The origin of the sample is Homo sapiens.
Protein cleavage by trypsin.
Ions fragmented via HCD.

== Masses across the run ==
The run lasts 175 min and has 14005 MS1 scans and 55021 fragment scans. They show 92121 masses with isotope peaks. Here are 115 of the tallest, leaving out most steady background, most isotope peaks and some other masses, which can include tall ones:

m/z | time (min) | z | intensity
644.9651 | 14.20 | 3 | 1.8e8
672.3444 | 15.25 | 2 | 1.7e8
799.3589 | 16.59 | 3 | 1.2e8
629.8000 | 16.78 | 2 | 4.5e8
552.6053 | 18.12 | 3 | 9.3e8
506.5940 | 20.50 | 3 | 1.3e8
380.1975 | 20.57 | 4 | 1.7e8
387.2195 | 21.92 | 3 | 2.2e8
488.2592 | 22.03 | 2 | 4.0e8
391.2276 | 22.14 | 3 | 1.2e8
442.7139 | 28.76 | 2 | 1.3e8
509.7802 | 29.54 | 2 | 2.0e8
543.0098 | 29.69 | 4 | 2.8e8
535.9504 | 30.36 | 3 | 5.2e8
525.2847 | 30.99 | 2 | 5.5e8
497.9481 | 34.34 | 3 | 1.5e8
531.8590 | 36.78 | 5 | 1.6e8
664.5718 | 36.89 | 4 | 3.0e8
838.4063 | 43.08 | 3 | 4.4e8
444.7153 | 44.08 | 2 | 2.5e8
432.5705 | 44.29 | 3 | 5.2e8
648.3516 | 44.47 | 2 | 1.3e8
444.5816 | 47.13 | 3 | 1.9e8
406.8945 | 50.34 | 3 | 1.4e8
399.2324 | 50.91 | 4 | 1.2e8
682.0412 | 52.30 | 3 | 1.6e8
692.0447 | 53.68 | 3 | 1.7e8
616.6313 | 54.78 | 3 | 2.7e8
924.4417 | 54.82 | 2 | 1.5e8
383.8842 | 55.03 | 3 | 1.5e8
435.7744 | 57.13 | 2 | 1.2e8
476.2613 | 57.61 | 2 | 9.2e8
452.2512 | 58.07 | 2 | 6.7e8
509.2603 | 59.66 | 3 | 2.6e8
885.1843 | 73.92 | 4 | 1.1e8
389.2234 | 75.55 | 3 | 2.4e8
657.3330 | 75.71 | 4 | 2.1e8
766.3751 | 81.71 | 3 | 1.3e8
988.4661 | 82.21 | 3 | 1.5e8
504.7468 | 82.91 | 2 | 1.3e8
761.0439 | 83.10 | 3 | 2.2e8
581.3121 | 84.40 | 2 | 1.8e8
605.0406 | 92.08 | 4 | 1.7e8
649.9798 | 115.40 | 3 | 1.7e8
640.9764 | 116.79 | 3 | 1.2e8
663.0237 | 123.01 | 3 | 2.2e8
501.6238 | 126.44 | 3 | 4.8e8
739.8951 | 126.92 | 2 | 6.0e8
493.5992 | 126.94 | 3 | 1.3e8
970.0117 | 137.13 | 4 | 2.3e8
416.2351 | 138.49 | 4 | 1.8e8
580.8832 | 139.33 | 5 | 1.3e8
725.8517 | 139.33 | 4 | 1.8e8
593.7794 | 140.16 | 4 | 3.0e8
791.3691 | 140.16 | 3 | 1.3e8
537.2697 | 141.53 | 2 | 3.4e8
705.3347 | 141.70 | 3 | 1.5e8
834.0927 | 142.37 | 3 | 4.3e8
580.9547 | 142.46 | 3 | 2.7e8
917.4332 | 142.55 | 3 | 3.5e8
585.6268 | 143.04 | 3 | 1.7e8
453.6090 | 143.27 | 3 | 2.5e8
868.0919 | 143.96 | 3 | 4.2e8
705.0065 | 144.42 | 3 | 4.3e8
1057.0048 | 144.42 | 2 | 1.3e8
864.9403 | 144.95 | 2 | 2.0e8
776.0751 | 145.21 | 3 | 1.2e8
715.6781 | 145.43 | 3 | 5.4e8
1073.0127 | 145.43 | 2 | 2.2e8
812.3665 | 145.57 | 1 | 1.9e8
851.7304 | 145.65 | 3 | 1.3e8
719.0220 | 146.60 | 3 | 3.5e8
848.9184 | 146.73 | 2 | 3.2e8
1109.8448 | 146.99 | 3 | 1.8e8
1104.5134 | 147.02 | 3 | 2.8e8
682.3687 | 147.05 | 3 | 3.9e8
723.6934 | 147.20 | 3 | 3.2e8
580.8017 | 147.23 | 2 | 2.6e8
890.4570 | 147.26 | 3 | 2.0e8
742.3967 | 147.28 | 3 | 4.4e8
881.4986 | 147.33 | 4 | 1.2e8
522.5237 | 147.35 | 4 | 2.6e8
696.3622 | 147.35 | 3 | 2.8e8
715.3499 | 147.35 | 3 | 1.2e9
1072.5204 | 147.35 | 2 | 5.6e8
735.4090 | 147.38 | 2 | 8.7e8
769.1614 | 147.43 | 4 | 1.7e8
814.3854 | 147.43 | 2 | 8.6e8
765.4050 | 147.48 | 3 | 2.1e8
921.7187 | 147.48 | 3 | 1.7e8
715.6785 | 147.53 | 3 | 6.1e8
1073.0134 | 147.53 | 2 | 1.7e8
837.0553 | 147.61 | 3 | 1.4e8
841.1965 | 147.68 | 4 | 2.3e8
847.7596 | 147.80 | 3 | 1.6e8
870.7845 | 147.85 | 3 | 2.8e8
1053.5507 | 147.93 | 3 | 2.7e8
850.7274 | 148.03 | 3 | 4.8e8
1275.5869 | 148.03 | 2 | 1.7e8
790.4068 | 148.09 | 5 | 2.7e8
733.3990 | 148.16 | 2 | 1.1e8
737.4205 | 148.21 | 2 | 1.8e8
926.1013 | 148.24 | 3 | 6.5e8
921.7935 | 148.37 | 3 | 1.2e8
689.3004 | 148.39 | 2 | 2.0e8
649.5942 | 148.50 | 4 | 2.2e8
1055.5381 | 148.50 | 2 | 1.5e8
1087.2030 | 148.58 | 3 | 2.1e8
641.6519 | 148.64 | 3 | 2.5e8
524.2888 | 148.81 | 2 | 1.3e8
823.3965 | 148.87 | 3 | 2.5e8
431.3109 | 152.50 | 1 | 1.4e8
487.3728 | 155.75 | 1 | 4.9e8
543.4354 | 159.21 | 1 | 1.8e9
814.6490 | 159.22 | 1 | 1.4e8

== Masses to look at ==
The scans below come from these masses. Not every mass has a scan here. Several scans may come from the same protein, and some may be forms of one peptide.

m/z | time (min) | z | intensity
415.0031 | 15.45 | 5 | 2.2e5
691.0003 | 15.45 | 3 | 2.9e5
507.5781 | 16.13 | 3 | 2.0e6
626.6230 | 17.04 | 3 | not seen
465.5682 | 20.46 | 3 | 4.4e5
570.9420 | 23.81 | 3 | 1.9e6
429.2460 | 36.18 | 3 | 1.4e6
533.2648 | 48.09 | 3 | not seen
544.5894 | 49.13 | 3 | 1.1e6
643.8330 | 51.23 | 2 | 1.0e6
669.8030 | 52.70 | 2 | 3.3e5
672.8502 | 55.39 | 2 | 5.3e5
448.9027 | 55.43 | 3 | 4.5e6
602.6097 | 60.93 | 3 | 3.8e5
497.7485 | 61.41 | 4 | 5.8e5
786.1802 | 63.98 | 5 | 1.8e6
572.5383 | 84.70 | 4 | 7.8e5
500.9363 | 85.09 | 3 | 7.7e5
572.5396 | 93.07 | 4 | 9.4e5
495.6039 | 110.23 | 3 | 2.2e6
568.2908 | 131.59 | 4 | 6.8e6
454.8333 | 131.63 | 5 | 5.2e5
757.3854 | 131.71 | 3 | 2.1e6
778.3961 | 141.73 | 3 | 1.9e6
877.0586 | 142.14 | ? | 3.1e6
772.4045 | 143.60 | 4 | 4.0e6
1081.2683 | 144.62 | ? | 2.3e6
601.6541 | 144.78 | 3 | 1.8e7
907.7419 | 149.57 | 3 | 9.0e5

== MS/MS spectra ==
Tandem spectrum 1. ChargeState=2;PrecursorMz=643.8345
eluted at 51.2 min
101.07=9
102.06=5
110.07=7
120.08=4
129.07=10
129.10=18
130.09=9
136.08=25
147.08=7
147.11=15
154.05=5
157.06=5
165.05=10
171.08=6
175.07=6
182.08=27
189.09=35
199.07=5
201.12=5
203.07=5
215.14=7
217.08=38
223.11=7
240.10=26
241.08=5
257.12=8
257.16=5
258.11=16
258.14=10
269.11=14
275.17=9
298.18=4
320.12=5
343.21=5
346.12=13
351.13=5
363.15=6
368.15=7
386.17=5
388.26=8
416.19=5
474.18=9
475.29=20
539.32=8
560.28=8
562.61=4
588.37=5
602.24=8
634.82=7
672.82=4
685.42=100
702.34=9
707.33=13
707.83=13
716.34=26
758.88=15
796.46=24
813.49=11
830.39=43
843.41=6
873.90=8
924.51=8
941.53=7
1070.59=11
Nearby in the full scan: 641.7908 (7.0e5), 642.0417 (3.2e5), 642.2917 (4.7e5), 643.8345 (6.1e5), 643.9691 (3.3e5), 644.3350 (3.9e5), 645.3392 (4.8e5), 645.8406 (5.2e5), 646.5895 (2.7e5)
Annotated peaks:
mz,ion
101.07,Q immonium
102.06,E immonium
129.10,y1-H2O
130.09,y1-NH3
147.11,y1
189.09,a2
199.07,b2-H2O
201.12,internal-LS
217.08,b2
240.10,internal-EQ-H2O
257.12,internal-QQ
257.16,y2-H2O
258.11,internal-EQ
258.14,y2-NH3
275.17,y2
298.18,internal-PLS
343.21,y6++
346.12,b3
368.15,internal-EQQ-H2O
386.17,internal-EQQ
388.26,y3
474.18,b4
475.29,y4
539.32,internal-PLSLQ
588.37,y5
602.24,b5
634.82,parent-H2O++
685.42,y6
796.46,y7-NH3
813.49,y7
924.51,y8-NH3
941.53,y8
1070.59,y9
Best candidate: SEEQQPLSLQK, 99%

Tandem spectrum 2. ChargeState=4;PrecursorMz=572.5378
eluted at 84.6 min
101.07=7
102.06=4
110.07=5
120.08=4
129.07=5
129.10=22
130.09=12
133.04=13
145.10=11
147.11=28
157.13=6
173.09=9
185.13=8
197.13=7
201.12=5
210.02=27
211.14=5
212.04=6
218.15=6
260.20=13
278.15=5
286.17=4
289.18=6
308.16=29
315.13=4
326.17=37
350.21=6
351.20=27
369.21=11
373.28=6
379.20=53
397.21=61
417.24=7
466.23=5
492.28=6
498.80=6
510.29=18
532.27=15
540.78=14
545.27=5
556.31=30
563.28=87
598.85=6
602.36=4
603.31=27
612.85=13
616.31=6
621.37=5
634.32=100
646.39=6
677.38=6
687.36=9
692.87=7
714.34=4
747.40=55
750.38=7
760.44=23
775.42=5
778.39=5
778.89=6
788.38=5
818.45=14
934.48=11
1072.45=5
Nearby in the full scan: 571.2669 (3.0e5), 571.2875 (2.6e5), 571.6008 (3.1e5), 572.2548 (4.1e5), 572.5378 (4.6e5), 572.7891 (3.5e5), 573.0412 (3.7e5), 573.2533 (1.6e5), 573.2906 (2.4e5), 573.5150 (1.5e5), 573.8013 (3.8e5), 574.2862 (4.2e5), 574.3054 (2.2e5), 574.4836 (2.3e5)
Annotated peaks:
mz,ion
101.07,Q immonium
102.06,E immonium
129.10,y1-H2O
130.09,y1-NH3
133.04,C(cam) immonium
145.10,y3++
147.11,y1
201.12,y2-NH3
218.15,y2
278.15,b5-NH3++
289.18,y3
315.13,internal-QAD
417.24,y4
498.80,b9++
532.27,y5
556.31,b10++
603.31,y6
612.85,b11++
692.87,b12++
750.38,b13++
778.89,b14++
788.38,y8
Best candidate: ASREKTPLIDLC[Carbamidomethyl]DGQADQAAK, 99%

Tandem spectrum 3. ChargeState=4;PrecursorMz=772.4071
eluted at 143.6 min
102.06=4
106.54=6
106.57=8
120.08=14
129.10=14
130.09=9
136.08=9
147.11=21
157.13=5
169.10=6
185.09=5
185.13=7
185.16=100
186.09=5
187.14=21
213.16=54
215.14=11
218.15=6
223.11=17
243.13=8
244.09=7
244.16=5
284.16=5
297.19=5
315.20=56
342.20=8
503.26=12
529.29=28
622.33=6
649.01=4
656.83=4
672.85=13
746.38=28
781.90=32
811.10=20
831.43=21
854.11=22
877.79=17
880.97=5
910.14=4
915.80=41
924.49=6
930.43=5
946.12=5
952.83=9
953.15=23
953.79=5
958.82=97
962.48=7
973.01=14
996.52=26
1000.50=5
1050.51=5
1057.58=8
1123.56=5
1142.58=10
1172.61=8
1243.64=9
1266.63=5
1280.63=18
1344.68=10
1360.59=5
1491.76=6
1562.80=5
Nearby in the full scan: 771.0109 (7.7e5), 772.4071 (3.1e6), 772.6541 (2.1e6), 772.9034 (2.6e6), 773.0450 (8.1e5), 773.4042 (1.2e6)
Annotated peaks:
mz,ion
102.06,E immonium
120.08,F immonium
129.10,y1-H2O
130.09,y1-NH3
147.11,y1
169.10,internal-PA
185.09,internal-PS
185.16,a2
186.09,internal-NA
213.16,b2
215.14,internal-LE-CO
218.15,y2
243.13,internal-LE
244.09,internal-EN
284.16,internal-PSV
297.19,y3-H2O
315.20,y3
342.20,b3
503.26,y5
529.29,y10++
622.33,y12++
649.01,y19+++
672.85,y13++
746.38,y14++
781.90,y15++
811.10,y24+++
831.43,y16++
854.11,y25+++
877.79,y26+++
880.97,y17++
915.80,y27+++
924.49,y18++
958.82,y28+++
973.01,y19++
996.52,y29+++
1057.58,y10
1142.58,b11
1172.61,y11
1243.64,y12
1491.76,y14
1562.80,y15
Best candidate: VLENAEGARTTPSVVAFTADGERLVGMPAK, 90%

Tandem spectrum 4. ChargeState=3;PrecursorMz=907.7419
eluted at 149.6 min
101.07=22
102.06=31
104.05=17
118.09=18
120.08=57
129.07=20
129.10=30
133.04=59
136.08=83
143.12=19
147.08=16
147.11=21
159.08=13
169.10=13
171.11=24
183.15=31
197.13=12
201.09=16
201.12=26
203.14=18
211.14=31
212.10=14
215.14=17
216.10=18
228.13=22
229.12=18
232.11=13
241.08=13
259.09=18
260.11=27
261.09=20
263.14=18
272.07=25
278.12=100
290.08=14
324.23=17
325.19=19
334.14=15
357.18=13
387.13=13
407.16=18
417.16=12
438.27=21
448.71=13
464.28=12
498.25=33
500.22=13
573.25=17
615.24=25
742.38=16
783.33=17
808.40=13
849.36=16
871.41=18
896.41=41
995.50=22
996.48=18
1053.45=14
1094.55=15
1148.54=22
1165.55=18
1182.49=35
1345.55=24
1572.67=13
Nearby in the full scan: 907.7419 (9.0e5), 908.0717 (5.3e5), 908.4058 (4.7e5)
Annotated peaks:
mz,ion
101.07,Q immonium
102.06,E immonium
104.05,M immonium
118.09,y1
120.08,F immonium
133.04,C(cam) immonium
136.08,Y immonium
201.12,a2
229.12,b2
260.11,y2-H2O
278.12,y2
324.23,internal-PLL
325.19,internal-INP
334.14,internal-FEG
357.18,b3
407.16,y3
417.16,internal-SAEE
438.27,internal-INPL
573.25,b5
849.36,b7
1053.45,b9
1148.54,y10
1182.49,b10
1345.55,b11
1572.67,b13
Best candidate: IDQSEFEGFEYINPLLMSAEEC[Carbamidomethyl]V with an M+1 precursor, 98%

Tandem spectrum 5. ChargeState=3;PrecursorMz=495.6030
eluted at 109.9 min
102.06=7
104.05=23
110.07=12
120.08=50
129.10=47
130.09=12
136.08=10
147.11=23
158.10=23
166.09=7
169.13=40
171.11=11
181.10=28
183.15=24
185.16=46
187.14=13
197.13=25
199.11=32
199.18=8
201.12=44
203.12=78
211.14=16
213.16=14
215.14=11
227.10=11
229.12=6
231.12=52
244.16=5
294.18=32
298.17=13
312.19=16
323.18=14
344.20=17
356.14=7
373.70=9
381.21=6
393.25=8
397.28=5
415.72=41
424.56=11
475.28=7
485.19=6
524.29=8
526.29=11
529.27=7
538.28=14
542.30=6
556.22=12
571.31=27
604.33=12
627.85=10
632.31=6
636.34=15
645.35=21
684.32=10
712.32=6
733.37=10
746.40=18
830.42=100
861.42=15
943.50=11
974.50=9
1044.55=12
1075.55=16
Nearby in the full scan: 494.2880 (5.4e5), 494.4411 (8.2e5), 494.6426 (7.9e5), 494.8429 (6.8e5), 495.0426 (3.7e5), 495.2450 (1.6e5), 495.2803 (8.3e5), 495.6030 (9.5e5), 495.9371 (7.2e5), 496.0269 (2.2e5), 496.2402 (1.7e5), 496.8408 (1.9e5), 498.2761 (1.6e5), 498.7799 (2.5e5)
Annotated peaks:
mz,ion
102.06,E immonium
104.05,M immonium
129.10,y1-H2O
130.09,y1-NH3
147.11,y1
203.12,a2
231.12,b2
294.18,internal-LPT-H2O
312.19,internal-LPT
344.20,b3
356.14,internal-PEE
381.21,y10+++
415.72,y7++
475.28,y4
485.19,internal-PEEE
524.29,b5-H2O
538.28,internal-PTIPE
542.30,b5
556.22,internal-PEEEA
571.31,y10++
604.33,y5
627.85,y11++
684.32,internal-PEEEAK
733.37,y6
830.42,y7
943.50,y8
1044.55,y9
Best candidate: MVLPTIPEEEAKK, 99%

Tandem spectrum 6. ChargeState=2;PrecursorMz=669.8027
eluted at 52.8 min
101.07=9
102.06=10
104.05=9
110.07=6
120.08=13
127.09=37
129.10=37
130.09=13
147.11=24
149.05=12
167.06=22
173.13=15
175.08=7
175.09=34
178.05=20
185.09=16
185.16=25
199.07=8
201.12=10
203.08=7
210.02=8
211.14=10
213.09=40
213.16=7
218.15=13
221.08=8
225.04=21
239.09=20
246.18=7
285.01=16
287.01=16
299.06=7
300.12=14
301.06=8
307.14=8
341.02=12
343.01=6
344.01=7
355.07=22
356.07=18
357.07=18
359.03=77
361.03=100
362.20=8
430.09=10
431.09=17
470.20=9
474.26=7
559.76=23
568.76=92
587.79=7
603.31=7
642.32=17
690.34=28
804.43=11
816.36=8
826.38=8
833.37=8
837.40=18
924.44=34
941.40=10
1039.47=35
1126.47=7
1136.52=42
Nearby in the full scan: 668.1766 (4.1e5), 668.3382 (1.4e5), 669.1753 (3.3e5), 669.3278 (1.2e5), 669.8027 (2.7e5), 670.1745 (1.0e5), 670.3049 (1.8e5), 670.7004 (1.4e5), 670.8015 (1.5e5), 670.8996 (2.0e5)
Annotated peaks:
mz,ion
101.07,Q immonium
102.06,E immonium
104.05,M immonium
120.08,F immonium
129.10,y1-H2O
130.09,y1-NH3
147.11,y1
175.09,a2
201.12,y2-NH3
203.08,b2
218.15,y2
300.12,internal-PDS
474.26,y4
559.76,y10-H2O++
568.76,y10++
603.31,y5
690.34,y6
924.44,y8
1039.47,y9
1136.52,y10
Best candidate: AMPDSFSEQQAK, 99%

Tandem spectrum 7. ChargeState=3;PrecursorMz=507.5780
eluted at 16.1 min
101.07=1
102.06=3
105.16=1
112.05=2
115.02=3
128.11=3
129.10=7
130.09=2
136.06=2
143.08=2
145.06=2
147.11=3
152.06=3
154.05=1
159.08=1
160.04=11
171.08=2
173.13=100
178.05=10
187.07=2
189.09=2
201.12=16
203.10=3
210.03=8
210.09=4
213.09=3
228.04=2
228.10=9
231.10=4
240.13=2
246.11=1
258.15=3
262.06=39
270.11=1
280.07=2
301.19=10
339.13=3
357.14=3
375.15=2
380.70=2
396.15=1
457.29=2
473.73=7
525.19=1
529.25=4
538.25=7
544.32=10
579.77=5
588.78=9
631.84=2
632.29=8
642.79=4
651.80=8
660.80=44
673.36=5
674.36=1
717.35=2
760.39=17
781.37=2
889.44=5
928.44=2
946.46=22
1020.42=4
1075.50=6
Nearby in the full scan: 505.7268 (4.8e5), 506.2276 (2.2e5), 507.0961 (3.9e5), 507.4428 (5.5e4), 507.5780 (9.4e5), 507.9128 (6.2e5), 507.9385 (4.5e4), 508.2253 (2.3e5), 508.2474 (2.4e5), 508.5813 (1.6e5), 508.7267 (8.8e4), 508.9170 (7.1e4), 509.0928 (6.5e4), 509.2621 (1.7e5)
Annotated peaks:
mz,ion
102.06,E immonium
129.10,y1-H2O
130.09,y1-NH3
145.06,internal-GS
147.11,y1
159.08,internal-EG-CO
171.08,internal-ST-H2O
173.13,a2
187.07,internal-EG
189.09,internal-ST
201.12,b2
203.10,internal-TE-CO
213.09,internal-TE-H2O
228.10,internal-GST-H2O
231.10,internal-TE
240.13,b3-H2O
246.11,internal-GST
258.15,b3
301.19,y3
375.15,internal-GSTE
380.70,y7++
457.29,y4
473.73,y9++
529.25,y10-H2O++
538.25,y10++
544.32,y5
579.77,y11-H2O++
588.78,y11++
632.29,b7
651.80,y13-H2O++
660.80,y13++
673.36,y6
717.35,y14++
760.39,y7
889.44,y8
928.44,y9-H2O
946.46,y9
1075.50,y10
Best candidate: SLGSTEGESESRPGK, 99%

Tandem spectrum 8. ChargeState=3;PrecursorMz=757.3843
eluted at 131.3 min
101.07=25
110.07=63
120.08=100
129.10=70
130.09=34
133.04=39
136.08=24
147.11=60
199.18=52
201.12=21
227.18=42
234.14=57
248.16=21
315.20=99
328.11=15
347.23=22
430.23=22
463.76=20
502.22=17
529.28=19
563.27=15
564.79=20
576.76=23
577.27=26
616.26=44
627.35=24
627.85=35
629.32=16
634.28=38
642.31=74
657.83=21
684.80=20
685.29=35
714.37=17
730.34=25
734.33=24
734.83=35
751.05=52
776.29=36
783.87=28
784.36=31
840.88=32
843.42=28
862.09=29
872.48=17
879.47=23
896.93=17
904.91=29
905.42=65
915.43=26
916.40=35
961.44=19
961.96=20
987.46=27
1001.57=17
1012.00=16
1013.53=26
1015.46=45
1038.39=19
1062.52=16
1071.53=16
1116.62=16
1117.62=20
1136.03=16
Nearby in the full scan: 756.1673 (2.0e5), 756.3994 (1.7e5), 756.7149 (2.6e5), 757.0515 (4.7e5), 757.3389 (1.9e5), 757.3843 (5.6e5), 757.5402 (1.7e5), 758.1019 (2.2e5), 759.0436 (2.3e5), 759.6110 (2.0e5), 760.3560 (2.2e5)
Annotated peaks:
mz,ion
110.07,H immonium
129.10,y1-H2O
130.09,y1-NH3
147.11,y1
248.16,y2
463.76,b8++
529.28,b9++
563.27,y10-NH3++
564.79,b10++
629.32,b11++
657.83,b12++
714.37,b13++
730.34,y6
843.42,y7
1012.00,b18++
1013.53,y9
1062.52,b19++
1071.53,y19++
Best candidate: KERVEAVNMAEGIIHDTETK, 99%

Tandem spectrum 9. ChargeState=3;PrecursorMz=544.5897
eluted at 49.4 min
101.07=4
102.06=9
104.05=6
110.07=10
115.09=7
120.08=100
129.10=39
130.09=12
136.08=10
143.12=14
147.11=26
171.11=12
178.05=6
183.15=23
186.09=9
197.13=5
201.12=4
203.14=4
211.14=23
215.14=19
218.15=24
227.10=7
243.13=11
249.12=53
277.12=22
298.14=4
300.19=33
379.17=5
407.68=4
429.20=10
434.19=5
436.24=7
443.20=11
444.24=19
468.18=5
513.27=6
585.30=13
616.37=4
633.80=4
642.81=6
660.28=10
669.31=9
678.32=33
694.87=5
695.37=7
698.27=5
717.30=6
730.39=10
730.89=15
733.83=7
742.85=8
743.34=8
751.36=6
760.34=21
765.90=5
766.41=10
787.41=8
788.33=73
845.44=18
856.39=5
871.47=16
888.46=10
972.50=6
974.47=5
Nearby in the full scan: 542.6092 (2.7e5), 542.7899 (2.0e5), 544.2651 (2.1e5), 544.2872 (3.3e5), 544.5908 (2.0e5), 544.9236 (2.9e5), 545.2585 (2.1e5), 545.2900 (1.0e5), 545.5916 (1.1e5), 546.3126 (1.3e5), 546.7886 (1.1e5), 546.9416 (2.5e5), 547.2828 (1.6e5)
Annotated peaks:
mz,ion
102.06,E immonium
110.07,H immonium
120.08,F immonium
129.10,y1-H2O
130.09,y1-NH3
147.11,y1
197.13,internal-IT-H2O
201.12,y2-NH3
215.14,internal-IT
218.15,y2
227.10,internal-PE
243.13,internal-EI
249.12,a2
277.12,b2
298.14,internal-PEA
444.24,y4
513.27,y9++
585.30,y11++
633.80,y12-H2O++
642.81,y12++
669.31,y13-H2O++
678.32,y13++
733.83,y14-H2O++
742.85,y14++
743.34,y14++ M+1
888.46,y8
Best candidate: FEAN[Deamidated]GSHTEITPEAK, 98%

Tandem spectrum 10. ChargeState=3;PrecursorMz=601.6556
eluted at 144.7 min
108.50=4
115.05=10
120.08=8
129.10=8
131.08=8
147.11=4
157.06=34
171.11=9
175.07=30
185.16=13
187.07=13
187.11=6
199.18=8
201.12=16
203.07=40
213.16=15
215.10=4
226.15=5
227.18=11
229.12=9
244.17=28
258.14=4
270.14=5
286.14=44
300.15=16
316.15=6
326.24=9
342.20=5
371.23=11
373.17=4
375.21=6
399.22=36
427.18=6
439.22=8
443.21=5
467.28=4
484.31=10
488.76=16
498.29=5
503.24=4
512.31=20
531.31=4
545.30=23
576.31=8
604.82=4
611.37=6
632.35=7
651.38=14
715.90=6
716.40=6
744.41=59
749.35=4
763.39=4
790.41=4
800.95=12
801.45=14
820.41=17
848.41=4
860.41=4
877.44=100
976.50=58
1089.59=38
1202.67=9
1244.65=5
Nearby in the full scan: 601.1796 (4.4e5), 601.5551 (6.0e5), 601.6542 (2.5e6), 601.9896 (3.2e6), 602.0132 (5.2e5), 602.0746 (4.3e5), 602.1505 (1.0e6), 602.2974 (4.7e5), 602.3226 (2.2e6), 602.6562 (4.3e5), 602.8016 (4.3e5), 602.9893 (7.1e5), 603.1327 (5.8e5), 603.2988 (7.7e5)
Annotated peaks:
mz,ion
115.05,internal-GG
129.10,y1-H2O
147.11,y1
171.11,internal-IG
175.07,a2
185.16,internal-VI-CO
187.07,internal-GE
199.18,internal-IL-CO
201.12,internal-DI-CO
203.07,b2
213.16,internal-VI
226.15,y2-H2O
227.18,internal-IL
229.12,internal-DI
244.17,y2
286.14,internal-DIG
300.15,internal-IGE
316.15,b3
326.24,internal-VIL
342.20,internal-EVI
373.17,b4
375.21,y3
399.22,internal-IGEV
439.22,y8++
488.76,y9++
531.31,y4
545.30,y10++
632.35,y5
651.38,y12++
715.90,y13++
716.40,y13++ M+1
744.41,y14++
763.39,y6
800.95,y15++
801.45,y15++ M+1
820.41,y7
860.41,y8-NH3
877.44,y8
976.50,y9
1089.59,y10
1202.67,y11
Best candidate: SDIGEVILVGGMTRMPK, 99%

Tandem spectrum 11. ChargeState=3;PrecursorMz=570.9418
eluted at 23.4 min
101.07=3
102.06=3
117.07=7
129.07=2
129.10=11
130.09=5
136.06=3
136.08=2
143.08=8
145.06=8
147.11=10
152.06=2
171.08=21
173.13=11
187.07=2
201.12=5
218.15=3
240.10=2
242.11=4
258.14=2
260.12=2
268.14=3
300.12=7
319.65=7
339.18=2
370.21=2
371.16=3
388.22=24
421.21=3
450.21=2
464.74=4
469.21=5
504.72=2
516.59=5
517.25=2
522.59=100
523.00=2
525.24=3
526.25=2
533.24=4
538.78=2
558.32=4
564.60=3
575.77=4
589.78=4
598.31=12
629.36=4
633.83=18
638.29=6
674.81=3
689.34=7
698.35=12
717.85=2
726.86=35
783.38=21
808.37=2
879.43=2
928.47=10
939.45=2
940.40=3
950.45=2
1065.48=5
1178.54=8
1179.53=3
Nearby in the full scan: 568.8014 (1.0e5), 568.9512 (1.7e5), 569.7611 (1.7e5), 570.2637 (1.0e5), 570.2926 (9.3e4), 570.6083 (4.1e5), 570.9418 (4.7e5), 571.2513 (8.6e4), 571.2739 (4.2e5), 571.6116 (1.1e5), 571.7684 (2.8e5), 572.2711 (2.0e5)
Annotated peaks: none
Best candidate: no peptide assigned

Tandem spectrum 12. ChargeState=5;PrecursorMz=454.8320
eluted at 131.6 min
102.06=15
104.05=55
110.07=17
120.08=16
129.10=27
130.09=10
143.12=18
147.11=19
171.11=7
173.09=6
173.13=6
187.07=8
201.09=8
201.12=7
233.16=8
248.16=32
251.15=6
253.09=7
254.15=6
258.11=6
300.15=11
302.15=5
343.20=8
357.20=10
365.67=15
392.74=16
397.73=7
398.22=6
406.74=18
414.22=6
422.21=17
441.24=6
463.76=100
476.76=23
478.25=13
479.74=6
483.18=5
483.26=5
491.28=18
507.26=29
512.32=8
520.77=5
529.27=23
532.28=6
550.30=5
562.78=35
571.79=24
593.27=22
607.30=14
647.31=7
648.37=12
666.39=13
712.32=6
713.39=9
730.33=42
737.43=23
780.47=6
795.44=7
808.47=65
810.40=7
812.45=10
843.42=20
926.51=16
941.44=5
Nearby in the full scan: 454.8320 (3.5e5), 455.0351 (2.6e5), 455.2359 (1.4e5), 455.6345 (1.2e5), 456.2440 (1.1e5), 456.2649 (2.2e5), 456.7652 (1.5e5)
Same neutral mass as scan 8, at another charge and at about the same time. The peaks in common include scan 8's b8++, b9++, y1, y2, y6 and y7.
Annotated peaks:
mz,ion
102.06,E immonium
104.05,M immonium
110.07,H immonium
129.10,y1-H2O
130.09,y1-NH3
143.12,internal-AV-CO
147.11,y1
171.11,internal-AV
173.09,internal-EA-CO
187.07,internal-EG
201.09,internal-EA
248.16,y2
251.15,internal-IH
253.09,internal-HD
258.11,internal-AEG
300.15,internal-VEA
357.20,b6++
365.67,y6++
397.73,b7-H2O++
398.22,b7-NH3++
406.74,b7++
422.21,y7++
463.76,b8++
478.25,y4
483.18,internal-HDTE
507.26,y9++
520.77,b9-NH3++
529.27,b9++
562.78,y10-H2O++
571.79,y10++
593.27,y5
607.30,y11++
712.32,y6-H2O
713.39,b6
730.33,y6
795.44,b7-NH3
812.45,b7
843.42,y7
926.51,b8
Best candidate: KERVEAVNMAEGIIHDTETK, 99%

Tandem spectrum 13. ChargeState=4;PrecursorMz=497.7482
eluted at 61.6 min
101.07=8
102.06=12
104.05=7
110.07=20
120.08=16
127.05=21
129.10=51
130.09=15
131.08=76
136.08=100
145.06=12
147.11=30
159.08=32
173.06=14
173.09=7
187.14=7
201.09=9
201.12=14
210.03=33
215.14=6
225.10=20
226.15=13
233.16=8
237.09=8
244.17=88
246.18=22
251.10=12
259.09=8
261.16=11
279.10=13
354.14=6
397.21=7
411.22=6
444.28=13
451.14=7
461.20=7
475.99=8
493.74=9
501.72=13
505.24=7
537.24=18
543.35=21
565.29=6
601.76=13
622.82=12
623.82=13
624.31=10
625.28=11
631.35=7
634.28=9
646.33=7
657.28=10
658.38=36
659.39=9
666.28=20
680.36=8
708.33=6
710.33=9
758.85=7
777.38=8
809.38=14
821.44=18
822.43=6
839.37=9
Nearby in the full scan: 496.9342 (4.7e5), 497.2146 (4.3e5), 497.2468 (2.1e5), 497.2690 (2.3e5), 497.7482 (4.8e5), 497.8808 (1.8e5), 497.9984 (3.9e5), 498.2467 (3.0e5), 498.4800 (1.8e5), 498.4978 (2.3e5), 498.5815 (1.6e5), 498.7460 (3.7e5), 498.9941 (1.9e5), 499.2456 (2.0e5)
Annotated peaks:
mz,ion
101.07,Q immonium
102.06,E immonium
110.07,H immonium
120.08,F immonium
129.10,y1-H2O
130.09,y1-NH3
147.11,y1
225.10,b2
226.15,y2-H2O
244.17,y2
354.14,b3
397.21,y10+++
475.99,y16++++
623.82,y11++
680.36,y12++
Best candidate: SHEFQLGHRVDEAHTPK, 90%

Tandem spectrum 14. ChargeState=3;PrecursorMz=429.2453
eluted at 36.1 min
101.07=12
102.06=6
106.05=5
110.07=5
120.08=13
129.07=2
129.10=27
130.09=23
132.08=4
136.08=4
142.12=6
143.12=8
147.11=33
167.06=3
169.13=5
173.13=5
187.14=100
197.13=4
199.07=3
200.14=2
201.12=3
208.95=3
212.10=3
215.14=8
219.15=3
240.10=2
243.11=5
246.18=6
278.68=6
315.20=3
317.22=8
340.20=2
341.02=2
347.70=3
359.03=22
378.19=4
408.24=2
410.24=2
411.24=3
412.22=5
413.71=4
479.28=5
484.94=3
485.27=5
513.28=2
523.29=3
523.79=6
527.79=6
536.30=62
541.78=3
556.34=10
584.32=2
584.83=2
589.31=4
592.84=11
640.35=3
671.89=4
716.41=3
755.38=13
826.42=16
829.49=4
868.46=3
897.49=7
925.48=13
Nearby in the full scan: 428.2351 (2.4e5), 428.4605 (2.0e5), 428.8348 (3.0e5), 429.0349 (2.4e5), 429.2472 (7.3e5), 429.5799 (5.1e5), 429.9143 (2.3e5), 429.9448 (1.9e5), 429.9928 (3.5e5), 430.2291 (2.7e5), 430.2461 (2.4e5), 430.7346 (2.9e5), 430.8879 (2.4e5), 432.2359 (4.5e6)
Annotated peaks:
mz,ion
101.07,Q immonium
129.10,y1-H2O
130.09,y1-NH3
147.11,y1
187.14,a2
197.13,b2-H2O
215.14,b2
243.11,internal-NQ
246.18,y2
317.22,y3
479.28,y8++
527.79,y9-NH3++
536.30,y9++
592.84,y10++
716.41,y6
829.49,y7
Best candidate: TINQIRQDAVK, 99%

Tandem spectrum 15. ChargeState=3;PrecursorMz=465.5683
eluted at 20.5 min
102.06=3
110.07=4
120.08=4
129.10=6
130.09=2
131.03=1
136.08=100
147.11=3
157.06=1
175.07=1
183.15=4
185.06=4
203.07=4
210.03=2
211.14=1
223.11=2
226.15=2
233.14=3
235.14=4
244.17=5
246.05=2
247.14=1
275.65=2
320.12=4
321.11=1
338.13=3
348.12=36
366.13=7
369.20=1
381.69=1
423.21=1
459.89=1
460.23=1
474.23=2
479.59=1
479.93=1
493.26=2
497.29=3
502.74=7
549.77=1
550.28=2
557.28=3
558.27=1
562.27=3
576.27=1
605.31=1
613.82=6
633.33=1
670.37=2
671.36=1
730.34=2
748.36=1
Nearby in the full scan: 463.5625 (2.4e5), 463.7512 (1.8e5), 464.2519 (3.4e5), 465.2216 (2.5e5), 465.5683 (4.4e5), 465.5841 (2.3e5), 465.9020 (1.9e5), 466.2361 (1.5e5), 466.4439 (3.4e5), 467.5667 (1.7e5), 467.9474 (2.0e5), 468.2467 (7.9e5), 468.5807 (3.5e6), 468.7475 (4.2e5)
Annotated peaks:
mz,ion
110.07,H immonium
120.08,F immonium
129.10,y1-H2O
130.09,y1-NH3
147.11,y1
226.15,y2-H2O
244.17,y2
247.14,b4++
275.65,b5++
381.69,b7++
423.21,y8++
459.89,parent-NH3+++
460.23,parent-NH3+++ M+1
474.23,b9++
493.26,b4
502.74,b10++
550.28,b5
576.27,b11++
633.33,y6
748.36,y7
Best candidate: ARQHGPDGQGFPK, 99%

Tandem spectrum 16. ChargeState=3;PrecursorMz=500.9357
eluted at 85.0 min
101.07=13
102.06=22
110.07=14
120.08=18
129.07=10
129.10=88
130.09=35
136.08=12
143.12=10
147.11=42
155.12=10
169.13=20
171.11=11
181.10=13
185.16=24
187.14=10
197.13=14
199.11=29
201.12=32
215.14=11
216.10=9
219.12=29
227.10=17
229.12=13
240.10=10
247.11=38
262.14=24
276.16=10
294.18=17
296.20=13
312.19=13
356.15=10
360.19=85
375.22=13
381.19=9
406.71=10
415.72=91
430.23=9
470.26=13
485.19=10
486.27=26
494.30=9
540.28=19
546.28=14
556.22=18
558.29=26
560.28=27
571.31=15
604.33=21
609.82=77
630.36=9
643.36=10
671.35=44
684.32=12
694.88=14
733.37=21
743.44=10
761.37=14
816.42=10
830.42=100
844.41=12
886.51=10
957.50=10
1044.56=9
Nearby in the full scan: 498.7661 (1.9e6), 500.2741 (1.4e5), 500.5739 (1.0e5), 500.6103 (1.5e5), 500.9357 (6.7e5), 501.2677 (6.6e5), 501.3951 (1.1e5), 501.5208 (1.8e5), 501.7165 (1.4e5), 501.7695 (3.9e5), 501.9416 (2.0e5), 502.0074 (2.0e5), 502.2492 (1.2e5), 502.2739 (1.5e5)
Against scan 5, this peptide measures about 16.00 Da heavier. Recurring here: scan 5's y1, y5, y6, y7, y7++, y9 and y10++. Shifted by that mass: that scan's b2 to 247.11, b3 to 360.19, b5 to 558.29.
Annotated peaks:
mz,ion
102.06,E immonium
129.10,y1-H2O
130.09,y1-NH3
147.11,y1
219.12,a2
247.11,b2
294.18,internal-LPT-H2O
296.20,b3-CH4SO
312.19,internal-LPT
356.15,internal-PEE
360.19,b3
406.71,y7-H2O++
415.72,y7++
485.19,internal-PEEE
494.30,b5-CH4SO
540.28,b5-H2O
556.22,internal-PEEEA
558.29,b5
571.31,y10++
604.33,y5
684.32,internal-PEEEAK
733.37,y6
830.42,y7
1044.56,y9
Best candidate: M[Oxidation]VLPTIPEEEAKK, 99%

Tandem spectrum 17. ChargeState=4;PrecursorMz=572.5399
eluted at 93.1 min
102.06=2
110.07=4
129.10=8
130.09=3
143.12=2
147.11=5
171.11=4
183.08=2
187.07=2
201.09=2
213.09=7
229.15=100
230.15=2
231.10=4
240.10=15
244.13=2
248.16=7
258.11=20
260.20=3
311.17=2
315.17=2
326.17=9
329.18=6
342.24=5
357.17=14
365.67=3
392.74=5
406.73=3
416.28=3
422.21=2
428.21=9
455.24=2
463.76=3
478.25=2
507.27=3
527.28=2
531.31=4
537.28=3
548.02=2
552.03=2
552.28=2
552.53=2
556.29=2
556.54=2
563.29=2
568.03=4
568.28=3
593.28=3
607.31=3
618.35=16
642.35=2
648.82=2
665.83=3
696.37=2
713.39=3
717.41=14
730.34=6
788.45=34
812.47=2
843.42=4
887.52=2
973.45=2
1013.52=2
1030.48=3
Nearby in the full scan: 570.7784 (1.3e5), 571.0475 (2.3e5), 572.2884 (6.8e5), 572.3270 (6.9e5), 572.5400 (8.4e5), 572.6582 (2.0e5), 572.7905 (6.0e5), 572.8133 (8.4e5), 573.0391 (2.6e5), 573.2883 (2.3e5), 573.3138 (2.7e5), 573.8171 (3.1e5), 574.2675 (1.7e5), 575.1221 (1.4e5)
Annotated peaks:
mz,ion
102.06,E immonium
110.07,H immonium
129.10,y1-H2O
130.09,y1-NH3
147.11,y1
230.15,a2
248.16,y2
365.67,y6++
406.73,b7++
422.21,y7++
455.24,b8-NH3++
463.76,b8++
478.25,y4
507.27,y9++
537.28,b9++
556.29,parent-CH4SO++++
556.54,parent-CH4SO++++ M+1
568.03,parent-NH3++++
568.28,parent-NH3++++ M+1
593.28,y5
607.31,y11++
642.35,b5
665.83,b12++
696.37,b6-NH3
713.39,b6
730.34,y6
812.47,b7
843.42,y7
1013.52,y9
Best candidate: KERVEAVNM[Oxidation]AEGIIHDTETK with an M+1 precursor, 99%

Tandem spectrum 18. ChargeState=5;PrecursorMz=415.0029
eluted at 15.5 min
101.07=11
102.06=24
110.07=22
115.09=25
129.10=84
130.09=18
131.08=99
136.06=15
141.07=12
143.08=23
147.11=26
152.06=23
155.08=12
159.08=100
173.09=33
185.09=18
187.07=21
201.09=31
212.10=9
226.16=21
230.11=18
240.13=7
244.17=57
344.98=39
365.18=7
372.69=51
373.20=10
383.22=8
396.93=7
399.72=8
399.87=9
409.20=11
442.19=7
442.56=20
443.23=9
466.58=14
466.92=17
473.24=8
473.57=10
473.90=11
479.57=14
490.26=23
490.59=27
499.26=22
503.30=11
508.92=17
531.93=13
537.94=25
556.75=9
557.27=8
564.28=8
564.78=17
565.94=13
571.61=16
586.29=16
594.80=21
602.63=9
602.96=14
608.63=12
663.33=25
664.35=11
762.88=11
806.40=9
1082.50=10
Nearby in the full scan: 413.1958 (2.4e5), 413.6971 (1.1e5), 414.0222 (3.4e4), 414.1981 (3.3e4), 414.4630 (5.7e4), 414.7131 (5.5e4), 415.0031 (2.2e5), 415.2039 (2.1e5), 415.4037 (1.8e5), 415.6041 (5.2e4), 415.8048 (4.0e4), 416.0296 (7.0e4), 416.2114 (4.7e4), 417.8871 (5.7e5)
Annotated peaks:
mz,ion
101.07,Q immonium
102.06,E immonium
110.07,H immonium
115.09,internal-AA-CO
129.10,y1-H2O
130.09,y1-NH3
131.08,a2
141.07,b2-H2O
143.08,internal-AA
147.11,y1
159.08,b2
173.09,internal-AE-CO
201.09,internal-AE
212.10,b3-H2O
226.16,y2-H2O
230.11,b3
244.17,y2
373.20,y6++
442.19,b9++
442.56,y11+++
503.30,y4
508.92,y13+++
537.94,y14+++
571.61,y15+++
586.29,y10-NH3++
594.80,y10++
663.33,y11++
762.88,y13++
806.40,y14++
Best candidate: SAAETSAQHAEKDNQMKPK, 99%

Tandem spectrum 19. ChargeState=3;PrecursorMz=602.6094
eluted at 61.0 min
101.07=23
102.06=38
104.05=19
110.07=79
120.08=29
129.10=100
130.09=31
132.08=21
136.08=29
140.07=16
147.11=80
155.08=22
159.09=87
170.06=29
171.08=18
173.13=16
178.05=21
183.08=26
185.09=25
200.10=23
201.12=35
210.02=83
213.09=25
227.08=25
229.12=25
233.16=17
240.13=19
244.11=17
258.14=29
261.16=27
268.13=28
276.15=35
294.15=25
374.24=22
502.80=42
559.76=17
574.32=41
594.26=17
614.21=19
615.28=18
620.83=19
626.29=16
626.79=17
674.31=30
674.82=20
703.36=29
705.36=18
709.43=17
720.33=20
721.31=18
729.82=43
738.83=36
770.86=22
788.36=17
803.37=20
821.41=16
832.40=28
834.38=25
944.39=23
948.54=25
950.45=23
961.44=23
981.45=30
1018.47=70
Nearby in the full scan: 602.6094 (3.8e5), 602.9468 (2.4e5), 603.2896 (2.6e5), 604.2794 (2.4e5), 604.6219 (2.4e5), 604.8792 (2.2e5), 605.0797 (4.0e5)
Annotated peaks:
mz,ion
101.07,Q immonium
102.06,a1
110.07,H immonium
120.08,F immonium
129.10,y1-H2O
130.09,y1-NH3
147.11,y1
213.09,b2-H2O
258.14,y2-H2O
276.15,y2
559.76,y9++
615.28,y10-NH3++
674.31,y11++
720.33,y6
729.82,y12-H2O++
738.83,y12++
788.36,y13++
834.38,y7
981.45,y8
Best candidate: ETVETQHFNSIEDEK, 99%
Probable second peptide in the scan: WGEEEAELNK, charge 2, m/z 602.78; its peaks: b2 244.11, y2 261.16, y3 374.24, y5 574.32, y6 703.36, y7 832.40, y8 961.44

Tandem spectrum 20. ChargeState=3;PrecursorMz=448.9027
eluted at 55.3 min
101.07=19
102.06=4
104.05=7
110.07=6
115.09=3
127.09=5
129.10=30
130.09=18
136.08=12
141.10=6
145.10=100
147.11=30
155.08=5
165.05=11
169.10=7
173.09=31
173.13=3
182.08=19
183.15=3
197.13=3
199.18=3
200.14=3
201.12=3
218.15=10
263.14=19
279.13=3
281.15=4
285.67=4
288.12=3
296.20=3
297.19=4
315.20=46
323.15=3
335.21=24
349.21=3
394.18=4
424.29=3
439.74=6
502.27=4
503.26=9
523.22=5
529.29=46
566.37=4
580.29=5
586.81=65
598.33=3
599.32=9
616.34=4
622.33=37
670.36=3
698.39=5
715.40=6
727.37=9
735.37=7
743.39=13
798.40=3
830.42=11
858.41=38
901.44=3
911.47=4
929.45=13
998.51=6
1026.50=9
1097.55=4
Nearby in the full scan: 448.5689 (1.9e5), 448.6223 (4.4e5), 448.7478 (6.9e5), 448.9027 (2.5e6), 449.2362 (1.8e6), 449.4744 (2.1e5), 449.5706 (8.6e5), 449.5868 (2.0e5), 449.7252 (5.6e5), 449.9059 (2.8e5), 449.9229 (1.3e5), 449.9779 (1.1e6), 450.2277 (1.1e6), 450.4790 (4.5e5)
Relative to scan 3, this peptide measures about 1741.91 Da lighter. The peaks in common include scan 3's y1, y2, y3, y5, y10++ and y12++.
Annotated peaks:
mz,ion
102.06,E immonium
104.05,M immonium
129.10,y1-H2O
130.09,y1-NH3
141.10,internal-PA-CO
145.10,a2
147.11,y1
155.08,b2-H2O
169.10,internal-PA
173.09,b2
200.14,y2-H2O
201.12,y2-NH3
218.15,y2
288.12,b3
297.19,y3-H2O
315.20,y3
503.26,y5
529.29,y10++
586.81,y11++
622.33,y12++
698.39,y7-NH3
Best candidate: TADGERLVGMPAK, 98%

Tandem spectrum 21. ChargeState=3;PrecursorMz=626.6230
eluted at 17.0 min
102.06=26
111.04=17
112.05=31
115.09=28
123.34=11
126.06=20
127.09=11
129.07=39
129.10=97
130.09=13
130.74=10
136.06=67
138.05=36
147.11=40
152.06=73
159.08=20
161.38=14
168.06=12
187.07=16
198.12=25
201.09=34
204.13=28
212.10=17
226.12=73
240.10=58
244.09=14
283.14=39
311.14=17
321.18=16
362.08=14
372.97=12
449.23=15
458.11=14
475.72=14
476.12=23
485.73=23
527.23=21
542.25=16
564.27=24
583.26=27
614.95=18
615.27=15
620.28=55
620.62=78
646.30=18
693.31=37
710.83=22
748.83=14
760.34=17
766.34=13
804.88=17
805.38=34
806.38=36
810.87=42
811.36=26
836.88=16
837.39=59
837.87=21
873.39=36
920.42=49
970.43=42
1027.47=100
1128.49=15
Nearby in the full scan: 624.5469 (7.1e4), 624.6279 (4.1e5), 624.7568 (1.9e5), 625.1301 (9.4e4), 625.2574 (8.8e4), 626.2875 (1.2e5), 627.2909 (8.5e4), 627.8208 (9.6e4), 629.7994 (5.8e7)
Annotated peaks:
mz,ion
102.06,E immonium
129.10,y1-H2O
130.09,y1-NH3
147.11,y1
240.10,b2-NH3
311.14,b3-NH3
321.18,y3
449.23,y4
527.23,b9-H2O++
564.27,y5
620.28,parent-H2O+++
620.62,parent-NH3+++
646.30,y11++
693.31,y6
710.83,y12++
766.34,y13-H2O++
806.38,y7
810.87,y14++
920.42,y8
Best candidate: QQAEENEKNLEDQSSK with an M+1 precursor, 99%

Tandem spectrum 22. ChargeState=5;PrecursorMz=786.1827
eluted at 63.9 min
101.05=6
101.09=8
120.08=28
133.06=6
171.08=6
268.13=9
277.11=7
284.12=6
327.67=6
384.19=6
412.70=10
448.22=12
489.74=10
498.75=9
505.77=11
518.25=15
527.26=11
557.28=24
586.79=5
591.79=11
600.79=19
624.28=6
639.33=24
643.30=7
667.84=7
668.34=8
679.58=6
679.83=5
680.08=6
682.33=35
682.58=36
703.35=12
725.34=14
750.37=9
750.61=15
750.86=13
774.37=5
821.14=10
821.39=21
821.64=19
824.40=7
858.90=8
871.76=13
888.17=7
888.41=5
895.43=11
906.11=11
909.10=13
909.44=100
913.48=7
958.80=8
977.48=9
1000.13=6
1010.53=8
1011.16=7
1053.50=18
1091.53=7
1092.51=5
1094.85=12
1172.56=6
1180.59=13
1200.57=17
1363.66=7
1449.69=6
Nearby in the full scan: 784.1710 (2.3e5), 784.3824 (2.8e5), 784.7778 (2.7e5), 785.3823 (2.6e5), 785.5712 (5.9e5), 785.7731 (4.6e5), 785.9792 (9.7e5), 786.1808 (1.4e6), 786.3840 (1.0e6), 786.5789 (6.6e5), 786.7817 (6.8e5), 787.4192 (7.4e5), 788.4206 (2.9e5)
Annotated peaks: none
Best candidate: no peptide assigned

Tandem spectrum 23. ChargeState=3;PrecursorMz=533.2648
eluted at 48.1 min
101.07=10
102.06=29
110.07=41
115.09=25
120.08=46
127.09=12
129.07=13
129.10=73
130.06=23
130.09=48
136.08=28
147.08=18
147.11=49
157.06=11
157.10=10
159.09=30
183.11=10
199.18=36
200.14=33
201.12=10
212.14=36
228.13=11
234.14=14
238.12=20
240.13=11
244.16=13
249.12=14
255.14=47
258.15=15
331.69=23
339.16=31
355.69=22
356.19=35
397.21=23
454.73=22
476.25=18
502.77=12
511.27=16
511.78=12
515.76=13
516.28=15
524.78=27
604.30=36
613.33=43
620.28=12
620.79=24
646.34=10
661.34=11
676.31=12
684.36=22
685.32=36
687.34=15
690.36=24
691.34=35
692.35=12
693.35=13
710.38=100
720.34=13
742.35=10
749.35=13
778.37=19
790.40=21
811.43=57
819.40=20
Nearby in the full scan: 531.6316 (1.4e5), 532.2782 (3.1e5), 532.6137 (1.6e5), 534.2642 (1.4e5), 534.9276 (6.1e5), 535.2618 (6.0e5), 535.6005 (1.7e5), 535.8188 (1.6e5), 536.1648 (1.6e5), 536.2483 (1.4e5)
Annotated peaks:
mz,ion
102.06,E immonium
120.08,F immonium
129.10,y1-H2O
130.09,y1-NH3
147.11,y1
159.09,W immonium
476.25,y4
604.30,y6
690.36,b5
691.34,y7
749.35,y13++
778.37,y8
819.40,b6
Best candidate: VFRTWESSGATNNK with an M+1 precursor, 99%

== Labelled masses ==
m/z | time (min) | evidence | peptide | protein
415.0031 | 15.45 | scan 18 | SAAETSAQHAEKDNQMKPK | ANK3
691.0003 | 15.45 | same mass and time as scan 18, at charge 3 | SAAETSAQHAEKDNQMKPK | ANK3
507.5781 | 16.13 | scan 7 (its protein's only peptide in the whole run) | SLGSTEGESESRPGK | RGS14 (rests on one peptide)
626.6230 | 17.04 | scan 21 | QQAEENEKNLEDQSSK with an M+1 precursor | RFTN1
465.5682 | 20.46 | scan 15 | ARQHGPDGQGFPK | ANK3
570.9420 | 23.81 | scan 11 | unassigned | -
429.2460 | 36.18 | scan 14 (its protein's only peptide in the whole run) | TINQIRQDAVK | EIF4G2 (rests on one peptide)
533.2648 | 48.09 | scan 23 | VFRTWESSGATNNK with an M+1 precursor | ANK3
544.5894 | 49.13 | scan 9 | FEAN[Deamidated]GSHTEITPEAK | ANK3
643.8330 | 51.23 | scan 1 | SEEQQPLSLQK | KSR2
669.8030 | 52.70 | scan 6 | AMPDSFSEQQAK | ANK3
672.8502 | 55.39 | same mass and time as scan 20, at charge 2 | TADGERLVGMPAK | HSPA9
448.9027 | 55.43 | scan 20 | TADGERLVGMPAK | HSPA9
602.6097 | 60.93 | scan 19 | ETVETQHFNSIEDEK | ANK3
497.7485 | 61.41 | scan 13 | SHEFQLGHRVDEAHTPK | KSR2
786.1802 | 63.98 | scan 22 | unassigned | -
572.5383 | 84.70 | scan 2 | ASREKTPLIDLC[Carbamidomethyl]DGQADQAAK | FAM120A
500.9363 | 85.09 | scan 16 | M[Oxidation]VLPTIPEEEAKK | PRDX6
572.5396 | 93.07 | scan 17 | KERVEAVNM[Oxidation]AEGIIHDTETK with an M+1 precursor | HSPA9
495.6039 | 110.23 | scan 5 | MVLPTIPEEEAKK | PRDX6
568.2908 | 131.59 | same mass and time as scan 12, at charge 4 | KERVEAVNMAEGIIHDTETK | HSPA9
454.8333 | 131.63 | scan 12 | KERVEAVNMAEGIIHDTETK | HSPA9
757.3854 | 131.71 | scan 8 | KERVEAVNMAEGIIHDTETK | HSPA9
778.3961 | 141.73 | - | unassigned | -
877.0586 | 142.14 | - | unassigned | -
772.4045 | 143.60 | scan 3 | VLENAEGARTTPSVVAFTADGERLVGMPAK | HSPA9
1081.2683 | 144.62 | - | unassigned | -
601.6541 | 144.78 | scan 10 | SDIGEVILVGGMTRMPK | HSPA9
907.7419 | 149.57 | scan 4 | IDQSEFEGFEYINPLLMSAEEC[Carbamidomethyl]V with an M+1 precursor | PRKCI

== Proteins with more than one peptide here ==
- Scans 1 and 13: 2 peptides of Kinase suppressor of Ras 2 (KSR2, Q6VAB6). These scans cover residues 9-19 and 313-329 of its 950 residues.
- Scans 3, 8, 10, 12, 17 and 20: 4 peptides of Stress-70 protein, mitochondrial (HSPA9, P38646). These scans cover residues 77-106, 378-394 and 576-595 of its 679 residues.
- Scans 6, 9, 15, 18, 19 and 23: 6 peptides of Ankyrin-3 (ANK3, Q12955). These scans cover residues 2307-2325, 2649-2661, 2820-2831, 2851-2864, 3002-3016 and 4248-4262 of its 4377 residues.